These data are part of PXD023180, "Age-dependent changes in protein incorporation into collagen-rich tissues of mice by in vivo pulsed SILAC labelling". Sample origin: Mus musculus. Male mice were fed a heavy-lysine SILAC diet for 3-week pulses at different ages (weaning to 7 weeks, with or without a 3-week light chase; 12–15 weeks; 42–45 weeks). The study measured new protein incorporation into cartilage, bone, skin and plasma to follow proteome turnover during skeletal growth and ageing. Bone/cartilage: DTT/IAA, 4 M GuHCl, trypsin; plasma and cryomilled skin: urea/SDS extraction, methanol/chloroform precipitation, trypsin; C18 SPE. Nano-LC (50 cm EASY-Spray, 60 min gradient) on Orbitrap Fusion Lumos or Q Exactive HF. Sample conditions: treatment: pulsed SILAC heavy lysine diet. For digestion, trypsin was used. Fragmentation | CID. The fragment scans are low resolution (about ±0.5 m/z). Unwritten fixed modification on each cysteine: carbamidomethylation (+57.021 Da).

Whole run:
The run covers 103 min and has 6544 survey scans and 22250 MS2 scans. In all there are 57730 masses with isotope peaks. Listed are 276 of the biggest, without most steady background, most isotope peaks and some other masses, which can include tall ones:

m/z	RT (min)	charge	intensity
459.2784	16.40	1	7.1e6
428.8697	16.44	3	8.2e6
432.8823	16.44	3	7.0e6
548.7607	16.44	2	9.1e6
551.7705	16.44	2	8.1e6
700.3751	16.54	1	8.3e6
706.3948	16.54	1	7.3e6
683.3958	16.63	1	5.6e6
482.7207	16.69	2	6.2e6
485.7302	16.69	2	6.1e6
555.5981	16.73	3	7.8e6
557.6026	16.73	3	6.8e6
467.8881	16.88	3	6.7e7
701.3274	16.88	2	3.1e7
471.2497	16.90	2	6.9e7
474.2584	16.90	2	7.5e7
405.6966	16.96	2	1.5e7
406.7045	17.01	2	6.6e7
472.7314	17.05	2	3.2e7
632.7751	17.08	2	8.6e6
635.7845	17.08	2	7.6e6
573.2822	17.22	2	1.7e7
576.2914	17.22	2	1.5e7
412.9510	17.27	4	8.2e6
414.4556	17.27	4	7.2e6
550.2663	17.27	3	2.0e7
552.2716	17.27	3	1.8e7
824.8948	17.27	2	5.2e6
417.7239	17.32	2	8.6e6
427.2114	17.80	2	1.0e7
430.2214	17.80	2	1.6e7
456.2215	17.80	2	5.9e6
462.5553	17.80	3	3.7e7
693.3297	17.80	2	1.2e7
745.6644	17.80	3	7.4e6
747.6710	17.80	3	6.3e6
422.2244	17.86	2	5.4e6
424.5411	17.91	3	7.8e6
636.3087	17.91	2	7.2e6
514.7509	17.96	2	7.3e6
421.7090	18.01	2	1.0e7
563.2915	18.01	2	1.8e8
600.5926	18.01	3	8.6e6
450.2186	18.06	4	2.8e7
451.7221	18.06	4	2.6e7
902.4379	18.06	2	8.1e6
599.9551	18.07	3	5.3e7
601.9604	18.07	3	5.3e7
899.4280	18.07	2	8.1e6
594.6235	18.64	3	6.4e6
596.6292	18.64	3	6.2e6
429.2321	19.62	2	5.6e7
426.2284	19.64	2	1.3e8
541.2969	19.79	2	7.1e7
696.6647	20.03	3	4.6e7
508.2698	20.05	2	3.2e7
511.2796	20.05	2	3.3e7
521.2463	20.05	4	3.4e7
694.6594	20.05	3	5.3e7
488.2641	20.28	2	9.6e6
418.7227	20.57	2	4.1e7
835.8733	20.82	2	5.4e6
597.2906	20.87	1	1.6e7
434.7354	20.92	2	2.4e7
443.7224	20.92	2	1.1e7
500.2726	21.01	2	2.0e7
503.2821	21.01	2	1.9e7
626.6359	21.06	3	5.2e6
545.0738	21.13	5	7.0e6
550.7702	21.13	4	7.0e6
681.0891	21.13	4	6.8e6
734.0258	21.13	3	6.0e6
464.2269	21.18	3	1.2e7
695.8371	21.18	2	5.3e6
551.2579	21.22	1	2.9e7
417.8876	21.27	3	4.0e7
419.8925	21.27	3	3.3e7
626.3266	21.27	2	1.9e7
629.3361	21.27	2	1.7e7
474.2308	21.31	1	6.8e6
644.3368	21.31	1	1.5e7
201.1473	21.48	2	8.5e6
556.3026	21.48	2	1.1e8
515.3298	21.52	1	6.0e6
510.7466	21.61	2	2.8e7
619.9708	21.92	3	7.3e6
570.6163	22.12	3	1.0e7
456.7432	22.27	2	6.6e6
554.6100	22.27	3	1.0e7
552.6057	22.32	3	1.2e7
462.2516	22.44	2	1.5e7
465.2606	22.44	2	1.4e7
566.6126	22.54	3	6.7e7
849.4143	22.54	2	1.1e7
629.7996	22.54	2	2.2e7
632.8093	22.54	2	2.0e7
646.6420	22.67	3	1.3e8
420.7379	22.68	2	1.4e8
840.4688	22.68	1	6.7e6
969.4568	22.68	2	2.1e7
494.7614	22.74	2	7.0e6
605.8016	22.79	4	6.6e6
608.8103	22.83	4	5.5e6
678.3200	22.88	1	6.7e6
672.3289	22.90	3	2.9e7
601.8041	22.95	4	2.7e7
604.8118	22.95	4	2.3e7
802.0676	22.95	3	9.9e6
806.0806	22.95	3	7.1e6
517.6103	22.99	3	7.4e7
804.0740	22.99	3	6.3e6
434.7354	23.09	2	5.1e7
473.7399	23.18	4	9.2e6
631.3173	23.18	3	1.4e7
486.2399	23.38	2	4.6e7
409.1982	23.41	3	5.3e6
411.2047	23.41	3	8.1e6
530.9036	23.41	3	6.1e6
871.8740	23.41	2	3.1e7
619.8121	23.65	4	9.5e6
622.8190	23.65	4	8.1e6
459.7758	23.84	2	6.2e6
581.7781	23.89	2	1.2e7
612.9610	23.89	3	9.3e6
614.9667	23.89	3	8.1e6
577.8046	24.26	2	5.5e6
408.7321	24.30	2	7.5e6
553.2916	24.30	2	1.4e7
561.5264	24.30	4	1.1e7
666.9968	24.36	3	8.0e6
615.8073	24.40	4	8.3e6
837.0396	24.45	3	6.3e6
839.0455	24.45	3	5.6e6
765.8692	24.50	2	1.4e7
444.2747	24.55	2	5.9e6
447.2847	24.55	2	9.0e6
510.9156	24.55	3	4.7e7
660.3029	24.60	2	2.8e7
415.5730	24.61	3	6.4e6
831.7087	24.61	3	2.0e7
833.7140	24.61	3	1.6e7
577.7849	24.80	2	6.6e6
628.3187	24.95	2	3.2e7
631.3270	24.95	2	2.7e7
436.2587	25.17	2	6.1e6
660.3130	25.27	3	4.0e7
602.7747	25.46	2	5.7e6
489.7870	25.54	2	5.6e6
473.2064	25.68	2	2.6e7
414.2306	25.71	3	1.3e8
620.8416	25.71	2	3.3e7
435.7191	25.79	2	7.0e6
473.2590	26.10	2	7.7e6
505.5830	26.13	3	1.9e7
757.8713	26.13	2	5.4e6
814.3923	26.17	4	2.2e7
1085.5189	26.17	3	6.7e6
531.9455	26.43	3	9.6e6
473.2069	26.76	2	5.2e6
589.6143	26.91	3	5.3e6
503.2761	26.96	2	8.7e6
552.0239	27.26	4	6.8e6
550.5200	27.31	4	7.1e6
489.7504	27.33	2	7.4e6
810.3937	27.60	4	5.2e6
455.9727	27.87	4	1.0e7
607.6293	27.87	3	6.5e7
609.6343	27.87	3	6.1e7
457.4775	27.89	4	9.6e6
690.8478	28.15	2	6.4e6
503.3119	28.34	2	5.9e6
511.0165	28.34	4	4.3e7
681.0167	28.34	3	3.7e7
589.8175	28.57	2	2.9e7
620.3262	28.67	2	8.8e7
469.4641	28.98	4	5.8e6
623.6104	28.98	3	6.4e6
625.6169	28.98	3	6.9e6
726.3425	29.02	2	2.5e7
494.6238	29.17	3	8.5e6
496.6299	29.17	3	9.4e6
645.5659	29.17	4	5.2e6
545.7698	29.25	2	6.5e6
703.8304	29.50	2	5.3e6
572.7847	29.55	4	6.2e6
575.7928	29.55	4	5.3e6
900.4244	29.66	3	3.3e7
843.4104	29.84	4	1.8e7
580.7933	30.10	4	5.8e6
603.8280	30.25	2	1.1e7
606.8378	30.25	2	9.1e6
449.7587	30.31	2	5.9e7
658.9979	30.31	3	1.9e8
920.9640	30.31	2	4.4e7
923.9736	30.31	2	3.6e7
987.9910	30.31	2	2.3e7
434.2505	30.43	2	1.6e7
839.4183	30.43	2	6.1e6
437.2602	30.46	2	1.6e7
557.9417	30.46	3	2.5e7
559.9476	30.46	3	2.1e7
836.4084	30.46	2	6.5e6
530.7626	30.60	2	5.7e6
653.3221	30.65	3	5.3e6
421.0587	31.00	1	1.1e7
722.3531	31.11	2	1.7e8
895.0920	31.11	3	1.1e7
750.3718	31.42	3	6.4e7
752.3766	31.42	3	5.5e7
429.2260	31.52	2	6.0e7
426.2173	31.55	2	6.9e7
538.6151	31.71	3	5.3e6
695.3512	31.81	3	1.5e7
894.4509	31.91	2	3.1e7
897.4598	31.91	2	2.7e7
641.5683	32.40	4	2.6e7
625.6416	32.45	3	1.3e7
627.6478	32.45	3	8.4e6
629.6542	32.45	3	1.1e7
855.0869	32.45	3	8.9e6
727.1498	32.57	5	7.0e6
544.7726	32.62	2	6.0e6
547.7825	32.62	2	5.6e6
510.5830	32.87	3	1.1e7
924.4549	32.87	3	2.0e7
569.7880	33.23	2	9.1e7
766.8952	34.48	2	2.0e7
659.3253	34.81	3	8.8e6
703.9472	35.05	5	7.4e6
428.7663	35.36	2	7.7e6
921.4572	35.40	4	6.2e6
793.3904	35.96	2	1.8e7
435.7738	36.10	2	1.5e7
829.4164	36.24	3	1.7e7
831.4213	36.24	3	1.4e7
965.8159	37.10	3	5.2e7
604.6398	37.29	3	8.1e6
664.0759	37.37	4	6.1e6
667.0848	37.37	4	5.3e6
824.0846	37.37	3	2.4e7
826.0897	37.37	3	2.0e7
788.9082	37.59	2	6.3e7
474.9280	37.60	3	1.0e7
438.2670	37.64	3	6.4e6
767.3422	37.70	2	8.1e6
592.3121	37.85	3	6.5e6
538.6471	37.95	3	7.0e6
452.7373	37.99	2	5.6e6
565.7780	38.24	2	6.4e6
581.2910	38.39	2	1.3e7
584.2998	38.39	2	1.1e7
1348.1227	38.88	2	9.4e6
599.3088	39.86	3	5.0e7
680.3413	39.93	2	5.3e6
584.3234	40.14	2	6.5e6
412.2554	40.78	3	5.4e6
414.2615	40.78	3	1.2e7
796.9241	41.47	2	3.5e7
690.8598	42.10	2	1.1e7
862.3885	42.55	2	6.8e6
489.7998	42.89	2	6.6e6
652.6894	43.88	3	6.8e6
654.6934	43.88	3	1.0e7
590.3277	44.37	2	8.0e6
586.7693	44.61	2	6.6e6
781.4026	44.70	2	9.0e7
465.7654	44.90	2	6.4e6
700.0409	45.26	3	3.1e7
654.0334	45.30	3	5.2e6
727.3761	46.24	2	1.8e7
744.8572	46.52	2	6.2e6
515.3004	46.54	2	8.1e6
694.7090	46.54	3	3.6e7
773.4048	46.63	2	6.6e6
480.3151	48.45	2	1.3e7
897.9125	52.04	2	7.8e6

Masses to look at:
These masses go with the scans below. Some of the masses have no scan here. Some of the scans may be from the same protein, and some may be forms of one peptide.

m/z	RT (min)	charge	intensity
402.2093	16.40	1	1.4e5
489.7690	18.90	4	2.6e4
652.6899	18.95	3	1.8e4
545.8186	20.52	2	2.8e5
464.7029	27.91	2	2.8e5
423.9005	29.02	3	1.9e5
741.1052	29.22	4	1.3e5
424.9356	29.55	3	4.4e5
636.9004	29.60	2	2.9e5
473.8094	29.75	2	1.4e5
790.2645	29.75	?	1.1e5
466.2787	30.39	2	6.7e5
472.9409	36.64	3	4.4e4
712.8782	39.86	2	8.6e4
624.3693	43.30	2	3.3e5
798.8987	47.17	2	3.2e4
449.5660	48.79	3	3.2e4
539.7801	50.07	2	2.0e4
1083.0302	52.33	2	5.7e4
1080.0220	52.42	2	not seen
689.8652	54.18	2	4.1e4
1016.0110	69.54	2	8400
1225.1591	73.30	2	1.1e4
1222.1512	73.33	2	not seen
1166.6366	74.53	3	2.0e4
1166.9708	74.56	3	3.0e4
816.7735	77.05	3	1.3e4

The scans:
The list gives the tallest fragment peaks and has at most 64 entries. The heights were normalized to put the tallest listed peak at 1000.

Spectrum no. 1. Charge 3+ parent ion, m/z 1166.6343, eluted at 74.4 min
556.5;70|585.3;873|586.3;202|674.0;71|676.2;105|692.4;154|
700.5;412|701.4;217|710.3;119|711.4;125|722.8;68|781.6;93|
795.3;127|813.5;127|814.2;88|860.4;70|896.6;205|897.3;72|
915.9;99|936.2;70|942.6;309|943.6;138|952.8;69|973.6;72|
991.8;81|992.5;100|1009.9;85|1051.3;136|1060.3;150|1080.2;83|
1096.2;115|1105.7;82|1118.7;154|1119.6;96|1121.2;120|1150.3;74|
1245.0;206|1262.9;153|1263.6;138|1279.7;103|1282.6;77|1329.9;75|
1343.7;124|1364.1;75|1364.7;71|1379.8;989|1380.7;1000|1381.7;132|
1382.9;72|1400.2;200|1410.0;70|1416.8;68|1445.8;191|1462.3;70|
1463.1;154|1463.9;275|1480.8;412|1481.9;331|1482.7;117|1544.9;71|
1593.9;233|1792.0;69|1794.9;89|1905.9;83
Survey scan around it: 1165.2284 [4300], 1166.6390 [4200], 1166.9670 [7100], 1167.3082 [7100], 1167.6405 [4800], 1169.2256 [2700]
Peaks accounted for:
- y(5), 585.3
- y(6) +D, 700.5
- y(7) +I, 813.5
- y(8) +E, 942.6
- y(11) +LNL, 1282.6
- y(12) +P, 1379.8
- y(13) +T, 1480.8
- y(14) +L, 1593.9
- y(20)^2, 1118.7
- b(9), 710.3
- b(12) +PAI, 991.8
- b(15) +TAV, 1262.9
- b(17) +TV, 1463.1
- b(20) +NQS, 1792.0
- b(20)^2, 896.6
- b(23)^2 +LLT, 1060.3
- b(28)^2, 1343.7
- b(29)^2 +I, 1400.2
- y(7)-H2O, 795.3
- y(13)-NH3, 1463.9
- b(9)-H2O, 692.4
- b(11)-H2O, 860.4
- b(12)-H2O, 973.6
- b(23)-H2O^2, 1051.3
- b(22)^2 or y(18)-H2O^2, 1009.9
- y(5) iso1, 586.3
- y(6) iso1, 701.4
- y(8) iso1, 943.6
- y(12) iso1, 1380.7
- y(13) iso1, 1481.9
Peptide: IGGIGGPSAPAITAVTVNQSLLTPLNLEIDPNAQR - probable, 90%

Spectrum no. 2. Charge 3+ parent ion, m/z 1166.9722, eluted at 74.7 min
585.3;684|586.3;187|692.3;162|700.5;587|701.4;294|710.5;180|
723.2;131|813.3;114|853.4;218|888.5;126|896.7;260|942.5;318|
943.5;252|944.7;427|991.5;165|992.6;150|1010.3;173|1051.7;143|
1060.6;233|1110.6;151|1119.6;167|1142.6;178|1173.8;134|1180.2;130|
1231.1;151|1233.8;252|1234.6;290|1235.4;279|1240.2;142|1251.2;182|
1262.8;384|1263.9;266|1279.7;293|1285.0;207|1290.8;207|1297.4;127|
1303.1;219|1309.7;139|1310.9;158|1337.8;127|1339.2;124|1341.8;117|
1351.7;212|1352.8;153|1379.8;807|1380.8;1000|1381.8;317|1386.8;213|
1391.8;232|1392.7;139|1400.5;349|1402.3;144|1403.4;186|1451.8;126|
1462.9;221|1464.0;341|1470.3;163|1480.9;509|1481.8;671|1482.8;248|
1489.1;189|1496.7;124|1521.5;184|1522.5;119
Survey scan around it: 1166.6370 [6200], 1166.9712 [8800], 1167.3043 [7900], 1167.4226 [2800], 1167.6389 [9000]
Peaks accounted for:
- y(5), 585.3
- y(6) +D, 700.5
- y(8) +EI, 942.5
- y(12), 1379.8
- y(13) +T, 1480.9
- y(24)^2, 1310.9
- b(9), 710.5
- b(15), 1262.8
- b(17) +TV, 1462.9
- b(20)^2 +NQS, 896.7
- b(17)-H2O^2, 723.2
- y(5) iso1, 586.3
- y(6) iso1, 701.4
- b(15) iso1, 1263.9
Peptide: IGGIGGPSAPAITAVTVNQSLLTPLNLEIDPNAQR at M+1 - likely, 75%; or IGGIGGPSAPAITAVTVN[Deamidated]QSLLTPLNLEIDPNAQR - unlikely, 5%; or IGGIGGPSAPAITAVTVNQ[Deamidated]SLLTPLNLEIDPNAQR - unlikely, 5%

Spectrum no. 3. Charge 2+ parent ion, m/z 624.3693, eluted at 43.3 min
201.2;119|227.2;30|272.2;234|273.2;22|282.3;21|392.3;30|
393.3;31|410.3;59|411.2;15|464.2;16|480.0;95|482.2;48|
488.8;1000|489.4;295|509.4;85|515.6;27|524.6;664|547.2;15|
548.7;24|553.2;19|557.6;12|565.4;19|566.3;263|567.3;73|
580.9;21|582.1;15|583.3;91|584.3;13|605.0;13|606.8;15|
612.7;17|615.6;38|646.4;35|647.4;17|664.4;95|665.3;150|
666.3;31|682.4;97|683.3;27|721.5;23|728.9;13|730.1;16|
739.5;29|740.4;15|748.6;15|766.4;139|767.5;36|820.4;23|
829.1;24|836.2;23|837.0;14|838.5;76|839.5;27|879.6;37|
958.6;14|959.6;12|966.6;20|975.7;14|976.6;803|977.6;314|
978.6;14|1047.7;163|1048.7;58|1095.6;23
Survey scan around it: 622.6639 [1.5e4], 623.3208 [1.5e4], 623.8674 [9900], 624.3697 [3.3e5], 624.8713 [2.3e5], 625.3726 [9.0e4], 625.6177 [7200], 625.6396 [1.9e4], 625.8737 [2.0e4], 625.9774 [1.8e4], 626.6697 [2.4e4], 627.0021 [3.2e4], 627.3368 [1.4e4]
Peaks accounted for:
- y(2) +EK[Label:13C(6)], 282.3
- y(3) +Q, 410.3
- y(4) +V, 509.4
- y(5) +G, 566.3
- y(6) +V, 665.3
- y(7) +T, 766.4
- y(8) +L, 879.6
- y(9) +P, 976.6
- y(9)^2, 488.8
- y(10) +A, 1047.7
- y(10)^2, 524.6
- y(11)^2 +L, 580.9
- b(2) +SL, 201.2
- b(3) +A, 272.2
- b(5) +PL, 482.2
- b(6) +T, 583.3
- b(7) +V, 682.4
- b(8) +G, 739.5
- b(9) +V, 838.5
- b(10) +Q, 966.6
- b(11) +E, 1095.6
- y(3)-H2O, 392.3
- y(3)-NH3, 393.3
- y(9)-H2O^2, 480.0
- b(6)-H2O, 565.4
- b(7)-H2O, 664.4
- b(8)-H2O, 721.5
- b(9)-H2O, 820.4
- y(3) iso1, 411.2
- y(5) iso1, 567.3
- b(6) iso1, 584.3
- y(6) iso1, 666.3
- b(7) iso1, 683.3
- b(8) iso1, 740.4
- y(7) iso1, 767.5
- b(9) iso1, 839.5
- y(9) iso1, 977.6
- y(10) iso1, 1048.7
Peptide: SLAPLTVGVQEK[Label:13C(6)] - confident, 99%

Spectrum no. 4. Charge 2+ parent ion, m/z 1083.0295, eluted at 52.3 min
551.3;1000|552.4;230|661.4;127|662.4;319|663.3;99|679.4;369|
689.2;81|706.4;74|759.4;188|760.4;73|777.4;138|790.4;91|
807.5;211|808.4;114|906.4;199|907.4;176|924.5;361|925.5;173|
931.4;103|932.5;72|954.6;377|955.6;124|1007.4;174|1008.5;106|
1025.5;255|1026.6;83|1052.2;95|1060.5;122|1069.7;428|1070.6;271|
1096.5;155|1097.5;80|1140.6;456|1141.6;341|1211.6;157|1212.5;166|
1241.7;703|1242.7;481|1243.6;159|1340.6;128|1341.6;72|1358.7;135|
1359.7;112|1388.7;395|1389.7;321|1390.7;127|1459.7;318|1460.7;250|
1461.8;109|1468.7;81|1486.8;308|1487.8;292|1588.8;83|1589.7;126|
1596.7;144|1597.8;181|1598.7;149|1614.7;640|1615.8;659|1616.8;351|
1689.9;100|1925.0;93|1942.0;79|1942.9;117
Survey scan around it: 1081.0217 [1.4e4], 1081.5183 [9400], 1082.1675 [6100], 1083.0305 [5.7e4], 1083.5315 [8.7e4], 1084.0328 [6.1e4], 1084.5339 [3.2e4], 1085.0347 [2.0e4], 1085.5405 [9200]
Peaks accounted for:
- y(5), 551.3
- y(6) +Q, 679.4
- y(7) +Q, 807.5
- y(8) +F, 954.6
- y(9) +D, 1069.7
- y(10) +A, 1140.6
- y(11) +T, 1241.7
- y(12) +F, 1388.7
- y(13) +A, 1459.7
- y(14) +E, 1588.8
- y(15) +T, 1689.9
- b(6), 706.4
- b(7) +A, 777.4
- b(8) +F, 924.5
- b(9) +T, 1025.5
- b(10) +A, 1096.5
- b(11) +D, 1211.6
- b(12) +F, 1358.7
- b(13) +Q, 1486.8
- b(14) +Q, 1614.7
- b(17) +PTE, 1942.0
- y(6)-H2O, 661.4
- y(6)-NH3, 662.4
- y(7)-NH3, 790.4
- b(6)-NH3, 689.2
- b(7)-H2O, 759.4
- b(8)-H2O, 906.4
- b(9)-H2O, 1007.4
- b(12)-H2O, 1340.6
- b(13)-H2O, 1468.7
- b(14)-H2O, 1596.7
- b(14)-NH3, 1597.8
- y(5) iso1, 552.4
- y(6)-NH3 iso1, 663.3
- y(7) iso1, 808.4
- b(8) iso1, 925.5
- y(8) iso1, 955.6
- b(9) iso1, 1026.6
- y(9) iso1, 1070.6
- b(10) iso1, 1097.5
- y(10) iso1, 1141.6
- y(11) iso1, 1242.7
- b(12) iso1, 1359.7
- y(12) iso1, 1389.7
- y(13) iso1, 1460.7
- b(13) iso1, 1487.8
- b(14)-NH3 iso1, 1598.7
- b(14) iso1, 1615.8
Peptide: ALYQTEAFTADFQQPTEAK[Label:13C(6)] - confident, 99%

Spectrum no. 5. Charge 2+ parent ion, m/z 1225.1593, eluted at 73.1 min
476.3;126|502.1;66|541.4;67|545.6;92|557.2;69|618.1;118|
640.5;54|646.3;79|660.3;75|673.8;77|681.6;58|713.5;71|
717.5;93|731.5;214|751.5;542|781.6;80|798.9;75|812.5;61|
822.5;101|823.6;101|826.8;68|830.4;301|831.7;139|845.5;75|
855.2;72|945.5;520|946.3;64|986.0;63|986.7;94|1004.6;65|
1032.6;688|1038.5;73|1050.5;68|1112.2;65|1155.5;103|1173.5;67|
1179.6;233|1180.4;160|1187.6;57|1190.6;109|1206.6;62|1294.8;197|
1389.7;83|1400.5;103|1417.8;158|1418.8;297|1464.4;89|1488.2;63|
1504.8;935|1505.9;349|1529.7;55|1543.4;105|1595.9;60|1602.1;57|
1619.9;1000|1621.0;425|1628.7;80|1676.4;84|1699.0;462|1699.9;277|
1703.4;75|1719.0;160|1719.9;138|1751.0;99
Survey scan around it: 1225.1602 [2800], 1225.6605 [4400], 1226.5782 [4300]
Peaks accounted for:
- y(7), 751.5
- y(8) +A, 822.5
- y(10) +PL, 1032.6
- y(11) +F, 1179.6
- y(12) +D, 1294.8
- y(14) +PI, 1504.8
- y(15) +D, 1619.9
- y(16) +V, 1719.0
- b(7), 660.3
- b(8) +A, 731.5
- b(9) +V, 830.4
- b(10) +D, 945.5
- b(12) +PI, 1155.5
- b(14) +DF, 1417.8
- b(17) +PLA, 1699.0
- b(8)-H2O, 713.5
- b(9)-H2O, 812.5
- y(11) iso1, 1180.4
- y(14) iso1, 1505.9
- y(15) iso1, 1621.0
- b(17) iso1, 1699.9
- y(16) iso1, 1719.9
Peptide: IAAFADAAVDPIDFPLAPAYAVPK[Label:13C(6)] - probable, 90%

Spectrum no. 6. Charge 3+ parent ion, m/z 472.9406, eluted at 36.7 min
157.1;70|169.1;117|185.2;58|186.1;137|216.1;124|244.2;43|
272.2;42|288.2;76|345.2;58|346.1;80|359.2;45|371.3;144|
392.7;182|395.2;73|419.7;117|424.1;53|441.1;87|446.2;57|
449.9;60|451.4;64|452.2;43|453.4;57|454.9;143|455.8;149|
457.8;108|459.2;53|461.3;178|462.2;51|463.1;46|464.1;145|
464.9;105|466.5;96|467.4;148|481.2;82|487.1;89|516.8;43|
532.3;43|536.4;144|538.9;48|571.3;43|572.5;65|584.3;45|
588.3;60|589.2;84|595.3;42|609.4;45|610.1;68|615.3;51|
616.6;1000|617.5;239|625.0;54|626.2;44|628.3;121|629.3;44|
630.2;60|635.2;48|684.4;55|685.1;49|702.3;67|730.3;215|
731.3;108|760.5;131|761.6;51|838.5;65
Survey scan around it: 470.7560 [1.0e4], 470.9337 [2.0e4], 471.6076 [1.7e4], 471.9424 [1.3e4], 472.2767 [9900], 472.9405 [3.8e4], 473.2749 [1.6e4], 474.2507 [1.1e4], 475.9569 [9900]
Peaks accounted for:
- y(4), 424.1
- y(5) +G, 481.2
- y(6) +F, 628.3
- y(7)^2 +L, 371.3
- y(8) +P, 838.5
- y(8)^2, 419.7
- y(9)^2 +K[Label:13C(6)], 487.1
- y(10)^2 +V, 536.4
- y(11)^2 +C, 616.6
- b(2) +GQ, 186.1
- b(3) +C, 346.1
- b(7)^2, 395.2
- b(2)-NH3, 169.1
- y(6) iso1, 629.3
Peptide: GQCVK[Label:13C(6)]PLFGAVTK[Label:13C(6)] - confident, 99%

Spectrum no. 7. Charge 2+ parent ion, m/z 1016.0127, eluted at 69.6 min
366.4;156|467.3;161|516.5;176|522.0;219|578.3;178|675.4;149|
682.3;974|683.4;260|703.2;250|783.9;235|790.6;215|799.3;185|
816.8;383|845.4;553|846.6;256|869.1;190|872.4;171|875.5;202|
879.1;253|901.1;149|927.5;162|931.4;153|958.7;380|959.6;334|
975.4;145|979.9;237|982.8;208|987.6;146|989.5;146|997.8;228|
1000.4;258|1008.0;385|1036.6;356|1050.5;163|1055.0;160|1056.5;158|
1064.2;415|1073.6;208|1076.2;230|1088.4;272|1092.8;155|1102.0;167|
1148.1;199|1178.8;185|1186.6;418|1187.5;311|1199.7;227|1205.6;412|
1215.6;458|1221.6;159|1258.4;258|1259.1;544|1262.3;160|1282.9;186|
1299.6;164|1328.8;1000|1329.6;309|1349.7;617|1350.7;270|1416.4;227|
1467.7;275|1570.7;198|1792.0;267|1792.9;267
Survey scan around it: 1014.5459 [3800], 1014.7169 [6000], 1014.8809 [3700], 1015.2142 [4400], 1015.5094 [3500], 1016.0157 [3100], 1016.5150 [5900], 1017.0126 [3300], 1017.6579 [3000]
Peaks accounted for:
- y(4), 467.3
- y(6) +SQ, 682.3
- y(7) +Y, 845.4
- y(8) +I, 958.7
- y(10) +QE, 1215.6
- y(11) +I, 1328.8
- b(6), 703.2
- b(9) +IQE, 1073.6
- b(10) +I, 1186.6
- b(11) +Y, 1349.7
- b(15), 1792.0
- b(7)-NH3, 799.3
- b(8)-NH3, 927.5
- b(9)-NH3, 1056.5
- a(6), 675.4
- prec-NH3^2, 1008.0
- y(6) iso1, 683.4
- b(10) iso1, 1187.5
- y(11) iso1, 1329.6
- b(11) iso1, 1350.7
- b(15) iso1, 1792.9
Peptide: NM[Oxidation]AEQIIQEIYSQVQSK[Label:13C(6)] - probable, 90%

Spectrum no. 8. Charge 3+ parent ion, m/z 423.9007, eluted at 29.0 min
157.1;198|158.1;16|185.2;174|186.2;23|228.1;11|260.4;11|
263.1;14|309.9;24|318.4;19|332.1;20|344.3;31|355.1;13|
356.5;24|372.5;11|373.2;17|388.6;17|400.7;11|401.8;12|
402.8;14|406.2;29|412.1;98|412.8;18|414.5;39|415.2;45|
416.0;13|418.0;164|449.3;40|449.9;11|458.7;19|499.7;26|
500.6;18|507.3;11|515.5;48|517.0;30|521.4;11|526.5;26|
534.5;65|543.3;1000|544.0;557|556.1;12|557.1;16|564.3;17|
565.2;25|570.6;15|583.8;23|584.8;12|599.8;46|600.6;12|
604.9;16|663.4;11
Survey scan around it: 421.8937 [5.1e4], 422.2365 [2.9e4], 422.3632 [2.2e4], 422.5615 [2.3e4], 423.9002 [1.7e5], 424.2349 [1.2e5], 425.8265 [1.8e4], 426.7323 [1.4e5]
Peaks accounted for:
- y(9)^2, 499.7
- y(10)^2 +S, 543.3
- y(11)^2 +L, 599.8
- b(2) +AL, 185.2
- a(2), 157.1
- y(7)-H2O^2 or b(5)-H2O, 412.1
- prec-H2O^3, 418.0
Peptide: ALSTGEK[Label:13C(6)]GFGYK[Label:13C(6)] - confident, 99%

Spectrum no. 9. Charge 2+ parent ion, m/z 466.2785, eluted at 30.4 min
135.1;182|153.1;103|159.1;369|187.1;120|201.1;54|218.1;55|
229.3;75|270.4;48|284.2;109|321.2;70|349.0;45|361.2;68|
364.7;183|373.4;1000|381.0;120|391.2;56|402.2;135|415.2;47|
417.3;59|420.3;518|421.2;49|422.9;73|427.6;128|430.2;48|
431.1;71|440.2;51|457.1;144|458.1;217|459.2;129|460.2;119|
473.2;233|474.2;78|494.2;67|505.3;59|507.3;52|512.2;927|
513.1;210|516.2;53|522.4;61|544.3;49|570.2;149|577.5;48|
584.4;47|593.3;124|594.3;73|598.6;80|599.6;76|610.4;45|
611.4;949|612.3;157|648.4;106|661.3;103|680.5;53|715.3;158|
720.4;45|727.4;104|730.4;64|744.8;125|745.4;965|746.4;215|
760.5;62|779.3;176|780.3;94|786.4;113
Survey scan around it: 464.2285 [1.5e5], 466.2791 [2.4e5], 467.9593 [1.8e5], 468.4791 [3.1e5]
Peaks accounted for:
- y(1) +K[Label:13C(6)], 153.1
- y(2) +M, 284.2
- y(3) +M, 415.2
- y(4) +P, 512.2
- y(5) +V, 611.4
- y(6) +K[Label:13C(6)], 745.4
- y(6)^2, 373.4
- b(2) +SV, 187.1
- b(3) +K[Label:13C(6)], 321.2
- b(4) +V, 420.3
- b(6) +PM, 648.4
- b(7) +M, 779.3
- y(1)-H2O, 135.1
- y(4)-H2O, 494.2
- y(5)-H2O, 593.3
- y(6)-H2O, 727.4
- b(4)-H2O, 402.2
- a(2), 159.1
- prec-H2O^2, 457.1
- b(4) iso1, 421.2
- y(4) iso1, 513.1
- y(5) iso1, 612.3
- y(6) iso1, 746.4
- b(7) iso1, 780.3
Peptide: SVK[Label:13C(6)]VPMMK[Label:13C(6)] - confident, 99%

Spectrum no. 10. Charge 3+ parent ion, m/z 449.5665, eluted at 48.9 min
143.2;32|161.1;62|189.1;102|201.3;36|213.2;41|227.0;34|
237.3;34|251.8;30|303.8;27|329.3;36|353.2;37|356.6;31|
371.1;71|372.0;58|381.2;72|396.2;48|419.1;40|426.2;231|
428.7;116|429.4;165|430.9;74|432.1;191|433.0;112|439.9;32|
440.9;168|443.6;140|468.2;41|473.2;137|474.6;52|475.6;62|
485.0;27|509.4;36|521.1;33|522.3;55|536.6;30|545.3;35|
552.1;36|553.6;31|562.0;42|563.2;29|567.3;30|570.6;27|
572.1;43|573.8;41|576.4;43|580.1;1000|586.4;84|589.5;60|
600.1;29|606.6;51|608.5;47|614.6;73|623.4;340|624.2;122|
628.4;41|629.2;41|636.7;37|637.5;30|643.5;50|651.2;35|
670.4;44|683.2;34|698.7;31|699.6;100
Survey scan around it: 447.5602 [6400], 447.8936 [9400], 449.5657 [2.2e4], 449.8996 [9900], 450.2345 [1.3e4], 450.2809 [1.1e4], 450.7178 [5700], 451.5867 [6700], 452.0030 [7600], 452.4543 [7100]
Peaks accounted for:
- y(9)^2, 580.1
- y(10)^2 +S, 623.4
- b(2) +TS, 189.1
- b(4) +DQ, 432.1
- b(5) +I, 545.3
- prec-H2O^3, 443.6
Peptide: TSDQIHFFFAK[Label:13C(6)] - confident, 98%

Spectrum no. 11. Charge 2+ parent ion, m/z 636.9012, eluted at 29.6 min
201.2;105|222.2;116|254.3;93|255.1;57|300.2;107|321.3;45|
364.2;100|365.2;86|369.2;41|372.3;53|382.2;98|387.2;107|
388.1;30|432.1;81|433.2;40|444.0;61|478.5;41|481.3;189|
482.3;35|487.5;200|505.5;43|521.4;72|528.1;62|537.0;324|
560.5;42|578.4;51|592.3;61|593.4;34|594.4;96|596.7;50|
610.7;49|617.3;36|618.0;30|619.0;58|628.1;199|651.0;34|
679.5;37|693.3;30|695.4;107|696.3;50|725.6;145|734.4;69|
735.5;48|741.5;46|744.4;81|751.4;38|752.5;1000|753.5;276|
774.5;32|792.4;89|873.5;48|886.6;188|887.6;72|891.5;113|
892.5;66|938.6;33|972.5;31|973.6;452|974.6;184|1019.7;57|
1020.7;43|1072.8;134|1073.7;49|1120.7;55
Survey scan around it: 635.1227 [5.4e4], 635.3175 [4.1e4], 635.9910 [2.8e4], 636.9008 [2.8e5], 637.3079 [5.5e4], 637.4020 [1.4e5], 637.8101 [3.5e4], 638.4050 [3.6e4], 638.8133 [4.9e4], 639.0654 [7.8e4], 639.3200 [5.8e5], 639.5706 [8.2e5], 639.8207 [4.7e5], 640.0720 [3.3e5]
Peaks accounted for:
- y(2) +TK[Label:13C(6)], 254.3
- y(3) +Q, 382.2
- y(4) +V, 481.3
- y(5) +L, 594.4
- y(6) +T, 695.4
- y(7) +G, 752.5
- y(8) +K[Label:13C(6)], 886.6
- y(8)^2, 444.0
- y(9) +S, 973.6
- y(9)^2, 487.5
- y(10) +V, 1072.8
- y(10)^2, 537.0
- b(2) +SL, 201.2
- b(3) +V, 300.2
- b(4) +S, 387.2
- b(5) +K[Label:13C(6)], 521.4
- b(6) +G, 578.4
- b(7) +T, 679.5
- b(8) +L, 792.4
- b(9) +V, 891.5
- b(10) +Q, 1019.7
- b(11) +T, 1120.7
- y(3)-H2O, 364.2
- y(7)-H2O, 734.4
- b(4)-H2O, 369.2
- b(8)-H2O, 774.5
- b(9)-H2O, 873.5
- prec-H2O^2, 628.1
- b(4) iso1, 388.1
- y(4) iso1, 482.3
- y(6) iso1, 696.3
- y(7) iso1, 753.5
- y(8) iso1, 887.6
- b(9) iso1, 892.5
- y(9) iso1, 974.6
- b(10) iso1, 1020.7
- y(10) iso1, 1073.7
Peptide: SLVSK[Label:13C(6)]GTLVQTK[Label:13C(6)] - confident, 99%

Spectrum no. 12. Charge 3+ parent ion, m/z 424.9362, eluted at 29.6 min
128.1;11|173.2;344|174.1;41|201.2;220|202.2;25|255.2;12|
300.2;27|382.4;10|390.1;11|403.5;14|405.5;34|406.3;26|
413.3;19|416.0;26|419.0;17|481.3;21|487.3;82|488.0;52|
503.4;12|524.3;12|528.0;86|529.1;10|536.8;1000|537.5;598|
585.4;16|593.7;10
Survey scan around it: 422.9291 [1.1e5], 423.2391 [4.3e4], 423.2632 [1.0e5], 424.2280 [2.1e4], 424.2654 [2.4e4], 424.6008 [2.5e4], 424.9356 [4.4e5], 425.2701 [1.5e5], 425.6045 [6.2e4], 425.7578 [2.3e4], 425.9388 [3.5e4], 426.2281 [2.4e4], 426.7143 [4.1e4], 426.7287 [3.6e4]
The same neutral mass as scan 11, at another charge and at about the same time. Shared peaks include that scan's b(2), b(3), y(4), y(9)^2 and y(10)^2.
Peaks accounted for:
- y(4), 481.3
- y(9)^2, 487.3
- y(10)^2 +V, 536.8
- b(2) +SL, 201.2
- b(3) +V, 300.2
- y(10)-H2O^2, 528.0
- a(2), 173.2
Peptide: SLVSK[Label:13C(6)]GTLVQTK[Label:13C(6)] - confident, 99%

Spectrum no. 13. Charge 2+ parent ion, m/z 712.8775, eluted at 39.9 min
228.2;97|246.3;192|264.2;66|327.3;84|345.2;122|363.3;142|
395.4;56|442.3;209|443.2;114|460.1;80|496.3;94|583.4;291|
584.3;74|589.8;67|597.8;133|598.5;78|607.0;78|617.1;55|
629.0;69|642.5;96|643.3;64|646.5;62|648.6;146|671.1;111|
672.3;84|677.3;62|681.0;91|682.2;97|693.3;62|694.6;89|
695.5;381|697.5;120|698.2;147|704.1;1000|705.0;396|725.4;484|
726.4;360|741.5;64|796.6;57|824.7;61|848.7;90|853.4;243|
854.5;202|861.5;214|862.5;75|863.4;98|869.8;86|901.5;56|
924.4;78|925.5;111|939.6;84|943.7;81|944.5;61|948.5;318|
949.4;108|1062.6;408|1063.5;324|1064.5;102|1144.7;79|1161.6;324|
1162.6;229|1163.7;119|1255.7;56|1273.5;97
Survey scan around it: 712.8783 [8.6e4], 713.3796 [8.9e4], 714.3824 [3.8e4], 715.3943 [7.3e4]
Peaks accounted for:
- y(3) +LEK[Label:13C(6)], 395.4
- y(4) +T, 496.3
- y(5) +S, 583.4
- y(7) +FM, 861.5
- y(8) +S, 948.5
- y(9) +N, 1062.6
- y(10) +V, 1161.6
- y(11)^2 +K[Label:13C(6)], 648.6
- b(3) +EK[Label:13C(6)]V, 363.3
- y(6)-NH3, 697.5
- y(10)-NH3, 1144.7
- b(2)-H2O, 246.3
- b(3)-H2O, 345.2
- b(6)-H2O, 693.3
- b(11)-NH3, 1255.7
- a(8), 901.5
- prec-H2O^2, 704.1
- y(5) iso1, 584.3
- y(7) iso1, 862.5
- y(8) iso1, 949.4
- y(9) iso1, 1063.5
- y(10) iso1, 1162.6
Peptide: EK[Label:13C(6)]VNSFMSTLEK[Label:13C(6)] - confident, 99%

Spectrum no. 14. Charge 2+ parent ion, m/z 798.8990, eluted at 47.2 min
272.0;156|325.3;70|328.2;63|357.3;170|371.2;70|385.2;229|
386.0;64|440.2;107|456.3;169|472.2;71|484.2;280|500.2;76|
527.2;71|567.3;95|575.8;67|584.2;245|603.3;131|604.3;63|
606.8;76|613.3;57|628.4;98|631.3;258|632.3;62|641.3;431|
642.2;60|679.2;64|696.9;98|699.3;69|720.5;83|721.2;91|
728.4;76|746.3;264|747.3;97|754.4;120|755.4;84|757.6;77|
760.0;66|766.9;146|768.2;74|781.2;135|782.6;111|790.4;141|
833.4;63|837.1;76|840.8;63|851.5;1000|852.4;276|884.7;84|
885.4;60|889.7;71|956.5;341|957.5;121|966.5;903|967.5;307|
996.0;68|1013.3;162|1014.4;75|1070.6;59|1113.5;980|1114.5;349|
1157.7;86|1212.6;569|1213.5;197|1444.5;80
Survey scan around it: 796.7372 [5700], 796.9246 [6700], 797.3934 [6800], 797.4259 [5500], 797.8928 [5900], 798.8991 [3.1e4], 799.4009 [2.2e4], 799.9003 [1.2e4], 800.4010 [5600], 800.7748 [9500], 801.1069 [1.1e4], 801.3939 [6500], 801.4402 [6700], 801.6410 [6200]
Peaks accounted for:
- y(3) +TAK[Label:13C(6)], 325.3
- y(4) +D, 440.2
- y(5) +S, 527.2
- y(6) +G, 584.2
- y(7) +G, 641.3
- y(8) +L, 754.4
- y(9) +P, 851.5
- y(10) +D, 966.5
- y(11) +M[Oxidation], 1113.5
- y(12) +V, 1212.6
- y(12)^2, 606.8
- b(3) +GVD, 272.0
- b(4) +I, 385.2
- b(5) +V, 484.2
- b(6) +M[Oxidation], 631.3
- b(7) +D, 746.3
- b(9) +PL, 956.5
- b(10) +G, 1013.3
- b(11) +G, 1070.6
- b(15), 1444.5
- y(6)-NH3, 567.3
- y(9)-H2O, 833.4
- b(6)-H2O, 613.3
- b(7)-H2O, 728.4
- a(5), 456.3
- a(6), 603.3
- b(4) iso1, 386.0
- b(6) iso1, 632.3
- y(7) iso1, 642.2
- b(7) iso1, 747.3
- y(9) iso1, 852.4
- b(9) iso1, 957.5
- y(10) iso1, 967.5
- b(10) iso1, 1014.4
- y(11) iso1, 1114.5
- y(12) iso1, 1213.5
Peptide: GVDIVM[Oxidation]DPLGGSDTAK[Label:13C(6)] - confident, 99%

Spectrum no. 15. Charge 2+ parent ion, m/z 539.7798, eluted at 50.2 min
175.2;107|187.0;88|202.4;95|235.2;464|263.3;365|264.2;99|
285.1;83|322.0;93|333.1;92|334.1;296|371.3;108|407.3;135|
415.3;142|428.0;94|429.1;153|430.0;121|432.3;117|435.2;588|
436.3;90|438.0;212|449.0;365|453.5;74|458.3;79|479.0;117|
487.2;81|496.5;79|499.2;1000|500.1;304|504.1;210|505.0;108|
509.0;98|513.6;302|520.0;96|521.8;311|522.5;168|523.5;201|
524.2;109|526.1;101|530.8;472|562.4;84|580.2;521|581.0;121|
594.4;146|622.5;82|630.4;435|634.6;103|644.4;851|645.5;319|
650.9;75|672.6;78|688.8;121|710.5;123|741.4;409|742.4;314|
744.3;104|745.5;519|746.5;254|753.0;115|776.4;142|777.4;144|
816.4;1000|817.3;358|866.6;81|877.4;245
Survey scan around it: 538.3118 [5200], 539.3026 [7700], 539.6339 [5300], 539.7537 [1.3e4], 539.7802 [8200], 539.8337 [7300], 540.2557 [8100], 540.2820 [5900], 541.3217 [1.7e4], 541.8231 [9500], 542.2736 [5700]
Peaks accounted for: nothing assigned
Peptide: unknown

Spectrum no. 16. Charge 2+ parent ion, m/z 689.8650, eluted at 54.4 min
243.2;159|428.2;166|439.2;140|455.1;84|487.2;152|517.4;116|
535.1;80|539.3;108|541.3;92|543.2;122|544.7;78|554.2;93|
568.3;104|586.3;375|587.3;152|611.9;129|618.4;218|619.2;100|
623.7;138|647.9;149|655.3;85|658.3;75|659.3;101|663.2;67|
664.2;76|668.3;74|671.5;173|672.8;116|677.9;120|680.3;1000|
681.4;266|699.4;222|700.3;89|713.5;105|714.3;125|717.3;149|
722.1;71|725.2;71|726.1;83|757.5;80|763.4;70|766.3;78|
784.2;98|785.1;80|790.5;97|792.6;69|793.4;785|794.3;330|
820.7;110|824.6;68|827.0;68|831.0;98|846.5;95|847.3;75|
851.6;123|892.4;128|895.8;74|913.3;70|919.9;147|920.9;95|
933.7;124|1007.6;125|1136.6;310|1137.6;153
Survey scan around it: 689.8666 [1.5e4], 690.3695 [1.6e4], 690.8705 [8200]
Peaks accounted for:
- y(6), 680.3
- y(7) +L, 793.4
- y(8) +V, 892.4
- y(9) +D, 1007.6
- y(10) +E, 1136.6
- b(2) +LE, 243.2
- b(4) +ED, 487.2
- b(5) +V, 586.3
- b(6) +L, 699.4
- b(5)-H2O, 568.3
- b(5) iso1, 587.3
- b(6) iso1, 700.3
- y(7) iso1, 794.3
- y(10) iso1, 1137.6
Peptide: LEEDVLPEMGIK[Label:13C(6)] - probable, 85%

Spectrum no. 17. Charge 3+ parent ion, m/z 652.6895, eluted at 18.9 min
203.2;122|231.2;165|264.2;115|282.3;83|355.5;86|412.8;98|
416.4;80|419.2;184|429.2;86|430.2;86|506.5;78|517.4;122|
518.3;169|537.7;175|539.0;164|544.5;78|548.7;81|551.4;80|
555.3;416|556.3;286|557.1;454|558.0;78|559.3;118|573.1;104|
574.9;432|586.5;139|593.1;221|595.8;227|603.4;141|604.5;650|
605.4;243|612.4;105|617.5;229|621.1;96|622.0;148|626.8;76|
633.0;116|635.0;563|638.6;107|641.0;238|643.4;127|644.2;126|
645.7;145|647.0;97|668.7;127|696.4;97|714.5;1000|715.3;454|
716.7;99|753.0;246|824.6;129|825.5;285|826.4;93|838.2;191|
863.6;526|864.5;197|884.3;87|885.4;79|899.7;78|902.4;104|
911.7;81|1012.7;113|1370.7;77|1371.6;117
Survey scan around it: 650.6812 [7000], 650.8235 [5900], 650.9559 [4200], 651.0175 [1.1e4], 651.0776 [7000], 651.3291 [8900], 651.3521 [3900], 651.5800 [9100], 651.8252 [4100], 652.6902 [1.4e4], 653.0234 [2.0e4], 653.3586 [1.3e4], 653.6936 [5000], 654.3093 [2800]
Peaks accounted for:
- y(2) +EK[Label:13C(6)], 282.3
- y(3) +H, 419.2
- y(4) +V, 518.3
- y(5) +V, 617.5
- y(6) +P, 714.5
- y(12), 1370.7
- y(13)^2 +K[Label:13C(6)], 753.0
- y(15)^2 +SK[Label:13C(6)], 863.6
- b(2) +TE, 231.2
- b(5) +SK[Label:13C(6)]K[Label:13C(6)], 586.5
- b(11)^2, 622.0
- b(15)^2, 838.2
- b(15)^3, 559.3
- b(16)^2 +E, 902.4
- y(2)-H2O, 264.2
- y(7)-H2O, 824.6
- y(7)-NH3, 825.5
- a(2), 203.2
- prec-H2O^3, 647.0
- y(6) iso1, 715.3
- y(7)-NH3 iso1, 826.4
Peptide: TESK[Label:13C(6)]K[Label:13C(6)]PQSSEQPVVHEK[Label:13C(6)] - confident, 99%

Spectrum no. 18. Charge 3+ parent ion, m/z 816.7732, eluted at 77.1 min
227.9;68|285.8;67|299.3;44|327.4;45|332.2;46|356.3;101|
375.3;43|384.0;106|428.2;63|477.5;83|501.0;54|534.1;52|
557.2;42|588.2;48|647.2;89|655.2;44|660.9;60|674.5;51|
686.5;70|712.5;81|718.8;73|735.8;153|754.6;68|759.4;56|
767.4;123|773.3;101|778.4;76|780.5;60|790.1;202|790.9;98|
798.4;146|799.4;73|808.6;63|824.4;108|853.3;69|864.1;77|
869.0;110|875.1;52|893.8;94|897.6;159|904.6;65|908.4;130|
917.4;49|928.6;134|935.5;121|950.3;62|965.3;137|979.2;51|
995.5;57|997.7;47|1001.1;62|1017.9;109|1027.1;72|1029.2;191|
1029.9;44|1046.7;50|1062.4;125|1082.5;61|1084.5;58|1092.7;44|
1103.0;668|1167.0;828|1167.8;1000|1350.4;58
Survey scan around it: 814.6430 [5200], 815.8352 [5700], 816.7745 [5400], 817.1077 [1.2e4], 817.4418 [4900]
Peaks accounted for:
- y(7), 780.5
- y(9) +TN, 995.5
- b(16)^2, 908.4
- b(17)^2 +L, 965.3
- b(19)^2 +AG, 1029.2
- b(20)^2 +F, 1103.0
- b(21)^2 +E, 1167.0
- y(13)^2 or b(20)^3, 735.8
Peptide: ISEQSDAK[Label:13C(6)]LK[Label:13C(6)]EIVTNFLAGFEP - confident, 99%

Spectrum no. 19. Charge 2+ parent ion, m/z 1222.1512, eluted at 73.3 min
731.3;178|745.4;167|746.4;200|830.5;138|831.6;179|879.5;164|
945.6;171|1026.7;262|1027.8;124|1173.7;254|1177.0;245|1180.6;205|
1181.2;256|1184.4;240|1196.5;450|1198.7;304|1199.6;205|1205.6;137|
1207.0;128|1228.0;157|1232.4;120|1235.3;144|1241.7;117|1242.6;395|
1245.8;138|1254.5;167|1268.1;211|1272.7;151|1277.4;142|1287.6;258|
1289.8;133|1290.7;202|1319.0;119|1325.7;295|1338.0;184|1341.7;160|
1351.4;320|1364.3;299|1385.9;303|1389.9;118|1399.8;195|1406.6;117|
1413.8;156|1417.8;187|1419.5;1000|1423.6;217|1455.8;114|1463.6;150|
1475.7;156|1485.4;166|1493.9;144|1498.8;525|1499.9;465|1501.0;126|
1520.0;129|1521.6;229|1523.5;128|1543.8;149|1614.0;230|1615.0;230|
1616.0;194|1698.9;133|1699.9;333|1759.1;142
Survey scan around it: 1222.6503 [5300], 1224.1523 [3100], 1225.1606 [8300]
Against scan 5, the neutral mass is about 6.02 Da lighter. Shared peaks include that scan's b(8), b(9), b(10), b(14) and b(17). Moved by the same mass: that scan's y(7) to 745.4, y(10) to 1026.7, y(11) to 1173.7, y(14) to 1498.8, y(15) to 1614.0.
Peaks accounted for:
- y(7), 745.4
- y(10) +PLA, 1026.7
- y(11) +F, 1173.7
- y(14) +PID, 1498.8
- y(15) +D, 1614.0
- b(8), 731.3
- b(9) +V, 830.5
- b(10) +D, 945.6
- b(14), 1417.8
- b(17) +PLA, 1698.9
- b(14)-H2O, 1399.8
- y(10) iso1, 1027.8
- y(14) iso1, 1499.9
- y(15) iso1, 1615.0
Peptide: IAAFADAAVDPIDFPLAPAYAVPK - probable, 90%

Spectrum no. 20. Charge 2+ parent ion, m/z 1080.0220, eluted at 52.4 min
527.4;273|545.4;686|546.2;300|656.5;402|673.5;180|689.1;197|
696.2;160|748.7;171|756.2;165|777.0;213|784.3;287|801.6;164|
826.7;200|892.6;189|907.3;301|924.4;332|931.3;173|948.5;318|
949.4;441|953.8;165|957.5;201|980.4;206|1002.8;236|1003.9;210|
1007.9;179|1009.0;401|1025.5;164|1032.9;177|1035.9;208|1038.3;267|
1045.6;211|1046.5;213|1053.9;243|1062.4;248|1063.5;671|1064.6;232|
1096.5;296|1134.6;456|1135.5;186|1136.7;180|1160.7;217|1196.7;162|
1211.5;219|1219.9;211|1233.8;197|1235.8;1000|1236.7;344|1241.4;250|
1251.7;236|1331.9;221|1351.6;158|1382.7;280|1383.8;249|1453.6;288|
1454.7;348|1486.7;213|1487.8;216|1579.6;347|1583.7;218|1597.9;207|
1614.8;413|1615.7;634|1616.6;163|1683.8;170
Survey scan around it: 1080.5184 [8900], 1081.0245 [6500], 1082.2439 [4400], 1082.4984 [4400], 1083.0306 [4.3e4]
Against scan 4, the neutral mass is about 6.02 Da lighter. The peaks in common include that scan's b(8), b(9), b(10), b(11), b(13) and b(14). Moved by the same mass: that scan's y(5) to 545.4, y(6) to 673.5, y(7) to 801.6, y(8) to 948.5, y(9) to 1063.5.
Peaks accounted for:
- y(5), 545.4
- y(6) +Q, 673.5
- y(7) +Q, 801.6
- y(8) +F, 948.5
- y(9) +D, 1063.5
- y(10) +A, 1134.6
- y(11) +T, 1235.8
- y(12) +F, 1382.7
- y(13) +A, 1453.6
- y(15) +TE, 1683.8
- b(8), 924.4
- b(9) +T, 1025.5
- b(10) +A, 1096.5
- b(11) +D, 1211.5
- b(13) +FQ, 1486.7
- b(14) +Q, 1614.8
- y(5)-H2O, 527.4
- y(9)-H2O, 1045.6
- y(9)-NH3, 1046.5
- b(8)-NH3, 907.3
- y(9) iso1, 1064.6
- y(10) iso1, 1135.5
- y(11) iso1, 1236.7
- y(12) iso1, 1383.8
- b(13) iso1, 1487.8
Peptide: ALYQTEAFTADFQQPTEAK - confident, 99%

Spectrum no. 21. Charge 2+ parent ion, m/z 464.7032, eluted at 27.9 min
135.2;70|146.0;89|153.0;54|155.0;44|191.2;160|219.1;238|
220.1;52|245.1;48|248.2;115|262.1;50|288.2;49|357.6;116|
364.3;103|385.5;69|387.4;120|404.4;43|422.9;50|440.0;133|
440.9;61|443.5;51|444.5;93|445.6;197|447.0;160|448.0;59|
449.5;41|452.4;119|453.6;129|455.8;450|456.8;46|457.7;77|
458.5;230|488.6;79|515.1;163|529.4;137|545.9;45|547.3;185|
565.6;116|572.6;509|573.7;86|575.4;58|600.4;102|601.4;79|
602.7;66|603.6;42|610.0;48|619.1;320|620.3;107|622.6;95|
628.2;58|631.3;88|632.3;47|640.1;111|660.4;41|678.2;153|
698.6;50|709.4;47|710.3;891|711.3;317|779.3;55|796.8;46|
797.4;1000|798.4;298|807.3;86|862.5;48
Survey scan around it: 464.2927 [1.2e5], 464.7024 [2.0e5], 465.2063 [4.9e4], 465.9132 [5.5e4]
Peaks accounted for:
- y(1) +K[Label:13C(6)], 153.0
- y(4) +CYA, 547.3
- y(5) +Y, 710.3
- y(6) +S, 797.4
- b(2) +MS, 219.1
- y(1)-H2O, 135.2
- y(6)-H2O, 779.3
- b(3)-H2O, 364.3
- a(2), 191.2
- prec-H2O^2, 455.8
- y(5) iso1, 711.3
- y(6) iso1, 798.4
Peptide: MSYCYAK[Label:13C(6)] - confident, 99%

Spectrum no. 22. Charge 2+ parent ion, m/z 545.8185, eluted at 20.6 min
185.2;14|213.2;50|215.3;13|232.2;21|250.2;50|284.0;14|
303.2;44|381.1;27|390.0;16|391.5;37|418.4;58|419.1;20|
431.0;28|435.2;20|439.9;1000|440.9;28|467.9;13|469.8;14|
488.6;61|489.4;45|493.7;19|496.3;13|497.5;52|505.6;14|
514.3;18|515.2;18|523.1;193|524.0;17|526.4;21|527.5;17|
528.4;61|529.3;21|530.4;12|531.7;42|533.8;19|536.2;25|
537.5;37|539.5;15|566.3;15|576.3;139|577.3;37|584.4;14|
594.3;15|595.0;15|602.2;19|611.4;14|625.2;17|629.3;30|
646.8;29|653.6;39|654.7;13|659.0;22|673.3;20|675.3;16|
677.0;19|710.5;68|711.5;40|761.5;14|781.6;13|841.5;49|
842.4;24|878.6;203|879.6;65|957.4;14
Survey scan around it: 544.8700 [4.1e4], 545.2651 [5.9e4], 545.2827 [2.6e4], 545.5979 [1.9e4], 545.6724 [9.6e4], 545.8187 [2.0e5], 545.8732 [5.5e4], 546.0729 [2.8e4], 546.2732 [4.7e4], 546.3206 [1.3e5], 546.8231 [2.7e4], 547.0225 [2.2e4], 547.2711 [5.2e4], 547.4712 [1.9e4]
Peaks accounted for:
- y(2) +PK[Label:13C(6)], 250.2
- y(4) +PA, 418.4
- y(5) +A, 489.4
- y(6) +S, 576.3
- y(7) +K[Label:13C(6)], 710.5
- y(9) +PA, 878.6
- y(9)^2, 439.9
- b(2) +PD, 213.2
- b(4) +PA, 381.1
- b(9), 841.5
- y(2)-H2O, 232.2
- y(3)-H2O, 303.2
- y(6) iso1, 577.3
- y(7) iso1, 711.5
- b(9) iso1, 842.4
- y(9) iso1, 879.6
Peptide: PDPAK[Label:13C(6)]SAPAPK[Label:13C(6)] - confident, 99%

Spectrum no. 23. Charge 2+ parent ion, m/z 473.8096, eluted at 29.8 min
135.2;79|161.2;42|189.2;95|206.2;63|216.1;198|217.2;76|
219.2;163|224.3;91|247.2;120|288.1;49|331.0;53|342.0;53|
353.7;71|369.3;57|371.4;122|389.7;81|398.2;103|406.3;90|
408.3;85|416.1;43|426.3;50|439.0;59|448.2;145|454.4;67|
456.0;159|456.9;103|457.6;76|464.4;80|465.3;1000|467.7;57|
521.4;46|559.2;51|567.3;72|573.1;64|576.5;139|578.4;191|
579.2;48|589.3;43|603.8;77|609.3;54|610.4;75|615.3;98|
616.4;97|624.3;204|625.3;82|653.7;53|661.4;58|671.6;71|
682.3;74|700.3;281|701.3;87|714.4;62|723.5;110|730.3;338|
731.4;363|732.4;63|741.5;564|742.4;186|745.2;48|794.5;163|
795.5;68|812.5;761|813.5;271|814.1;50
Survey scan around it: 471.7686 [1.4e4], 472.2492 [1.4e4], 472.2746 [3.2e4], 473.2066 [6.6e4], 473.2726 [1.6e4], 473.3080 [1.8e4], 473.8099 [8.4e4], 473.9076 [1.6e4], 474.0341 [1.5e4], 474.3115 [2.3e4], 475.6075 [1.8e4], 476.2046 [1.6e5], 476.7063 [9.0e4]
Peaks accounted for:
- y(2) +AK[Label:13C(6)], 224.3
- y(4) +AL, 408.3
- y(6) +GL, 578.4
- y(7) +Y, 741.5
- y(7)^2, 371.4
- y(8) +A, 812.5
- b(3) +K[Label:13C(6)]AY, 369.3
- b(4) +G, 426.3
- b(6) +LA, 610.4
- b(7) +L, 723.5
- b(8) +A, 794.5
- y(1)-H2O, 135.2
- b(2)-NH3, 189.2
- y(6) iso1, 579.2
- y(7) iso1, 742.4
- y(8) iso1, 813.5
Peptide: K[Label:13C(6)]AYGLALAK[Label:13C(6)] - confident, 99%

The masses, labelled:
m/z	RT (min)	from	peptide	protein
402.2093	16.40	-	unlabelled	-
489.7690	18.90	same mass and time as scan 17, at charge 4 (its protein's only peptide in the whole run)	TESK[Label:13C(6)]K[Label:13C(6)]PQSSEQPVVHEK[Label:13C(6)]	Cast (rests on one peptide)
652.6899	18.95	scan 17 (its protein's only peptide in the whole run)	TESK[Label:13C(6)]K[Label:13C(6)]PQSSEQPVVHEK[Label:13C(6)]	Cast (rests on one peptide)
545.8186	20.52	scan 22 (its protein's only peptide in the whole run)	PDPAK[Label:13C(6)]SAPAPK[Label:13C(6)]	H2bc18 (rests on one peptide)
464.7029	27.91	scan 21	MSYCYAK[Label:13C(6)]	Fbn1
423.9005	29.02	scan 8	ALSTGEK[Label:13C(6)]GFGYK[Label:13C(6)]	Ppia
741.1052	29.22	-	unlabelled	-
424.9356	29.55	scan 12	SLVSK[Label:13C(6)]GTLVQTK[Label:13C(6)]	H1-3 (or a close relative)
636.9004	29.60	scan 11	SLVSK[Label:13C(6)]GTLVQTK[Label:13C(6)]	H1-3 (or a close relative)
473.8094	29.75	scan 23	K[Label:13C(6)]AYGLALAK[Label:13C(6)]	Tkt
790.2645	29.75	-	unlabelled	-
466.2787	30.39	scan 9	SVK[Label:13C(6)]VPMMK[Label:13C(6)]	Serpina3k (or a close relative)
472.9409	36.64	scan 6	GQCVK[Label:13C(6)]PLFGAVTK[Label:13C(6)]	Fbn1
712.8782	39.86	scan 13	EK[Label:13C(6)]VNSFMSTLEK[Label:13C(6)]	Apoa4
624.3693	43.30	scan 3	SLAPLTVGVQEK[Label:13C(6)]	Apoa4
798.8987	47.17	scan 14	GVDIVM[Oxidation]DPLGGSDTAK[Label:13C(6)]	Vat1
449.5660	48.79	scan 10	TSDQIHFFFAK[Label:13C(6)]	Serpinc1
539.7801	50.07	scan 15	unlabelled	-
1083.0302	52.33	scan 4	ALYQTEAFTADFQQPTEAK[Label:13C(6)]	Serpina3k
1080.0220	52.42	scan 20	ALYQTEAFTADFQQPTEAK	Serpina3k
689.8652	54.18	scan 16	LEEDVLPEMGIK[Label:13C(6)]	Serpina3k
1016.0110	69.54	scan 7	NM[Oxidation]AEQIIQEIYSQVQSK[Label:13C(6)]	Tkt
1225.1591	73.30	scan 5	IAAFADAAVDPIDFPLAPAYAVPK[Label:13C(6)]	Acat1
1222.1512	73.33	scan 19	IAAFADAAVDPIDFPLAPAYAVPK	Acat1
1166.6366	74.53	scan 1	IGGIGGPSAPAITAVTVNQSLLTPLNLEIDPNAQR	Krt84 (or a close relative)
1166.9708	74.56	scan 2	IGGIGGPSAPAITAVTVNQSLLTPLNLEIDPNAQR at M+1 (modification uncertain)	Krt84 (or a close relative)
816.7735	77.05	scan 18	ISEQSDAK[Label:13C(6)]LK[Label:13C(6)]EIVTNFLAGFEP	Atp5f1a

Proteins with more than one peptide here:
- Scans 3 and 13: 2 peptides of Apolipoprotein A-IV (Apoa4, P06728). These scans cover residues 222-233 and 349-360 of its 395 residues.
- Scans 4, 9, 16 and 20: 3 peptides of Serine (or cysteine) peptidase inhibitor, clade A, member 3K (Serpina3k, A0A0R4J0I1). These scans cover residues 158-176, 237-244 and 323-334 of its 418 residues. 1 of the peptides could also come from a close relative.
- Scans 6 and 21: 2 peptides of Fibrillin-1 (Fbn1, Q61554). These scans cover residues 670-682 and 2060-2066 of its 2873 residues.
- Scans 7 and 23: 2 peptides of Transketolase (Tkt, P40142). These scans cover residues 265-281 and 319-327 of its 623 residues.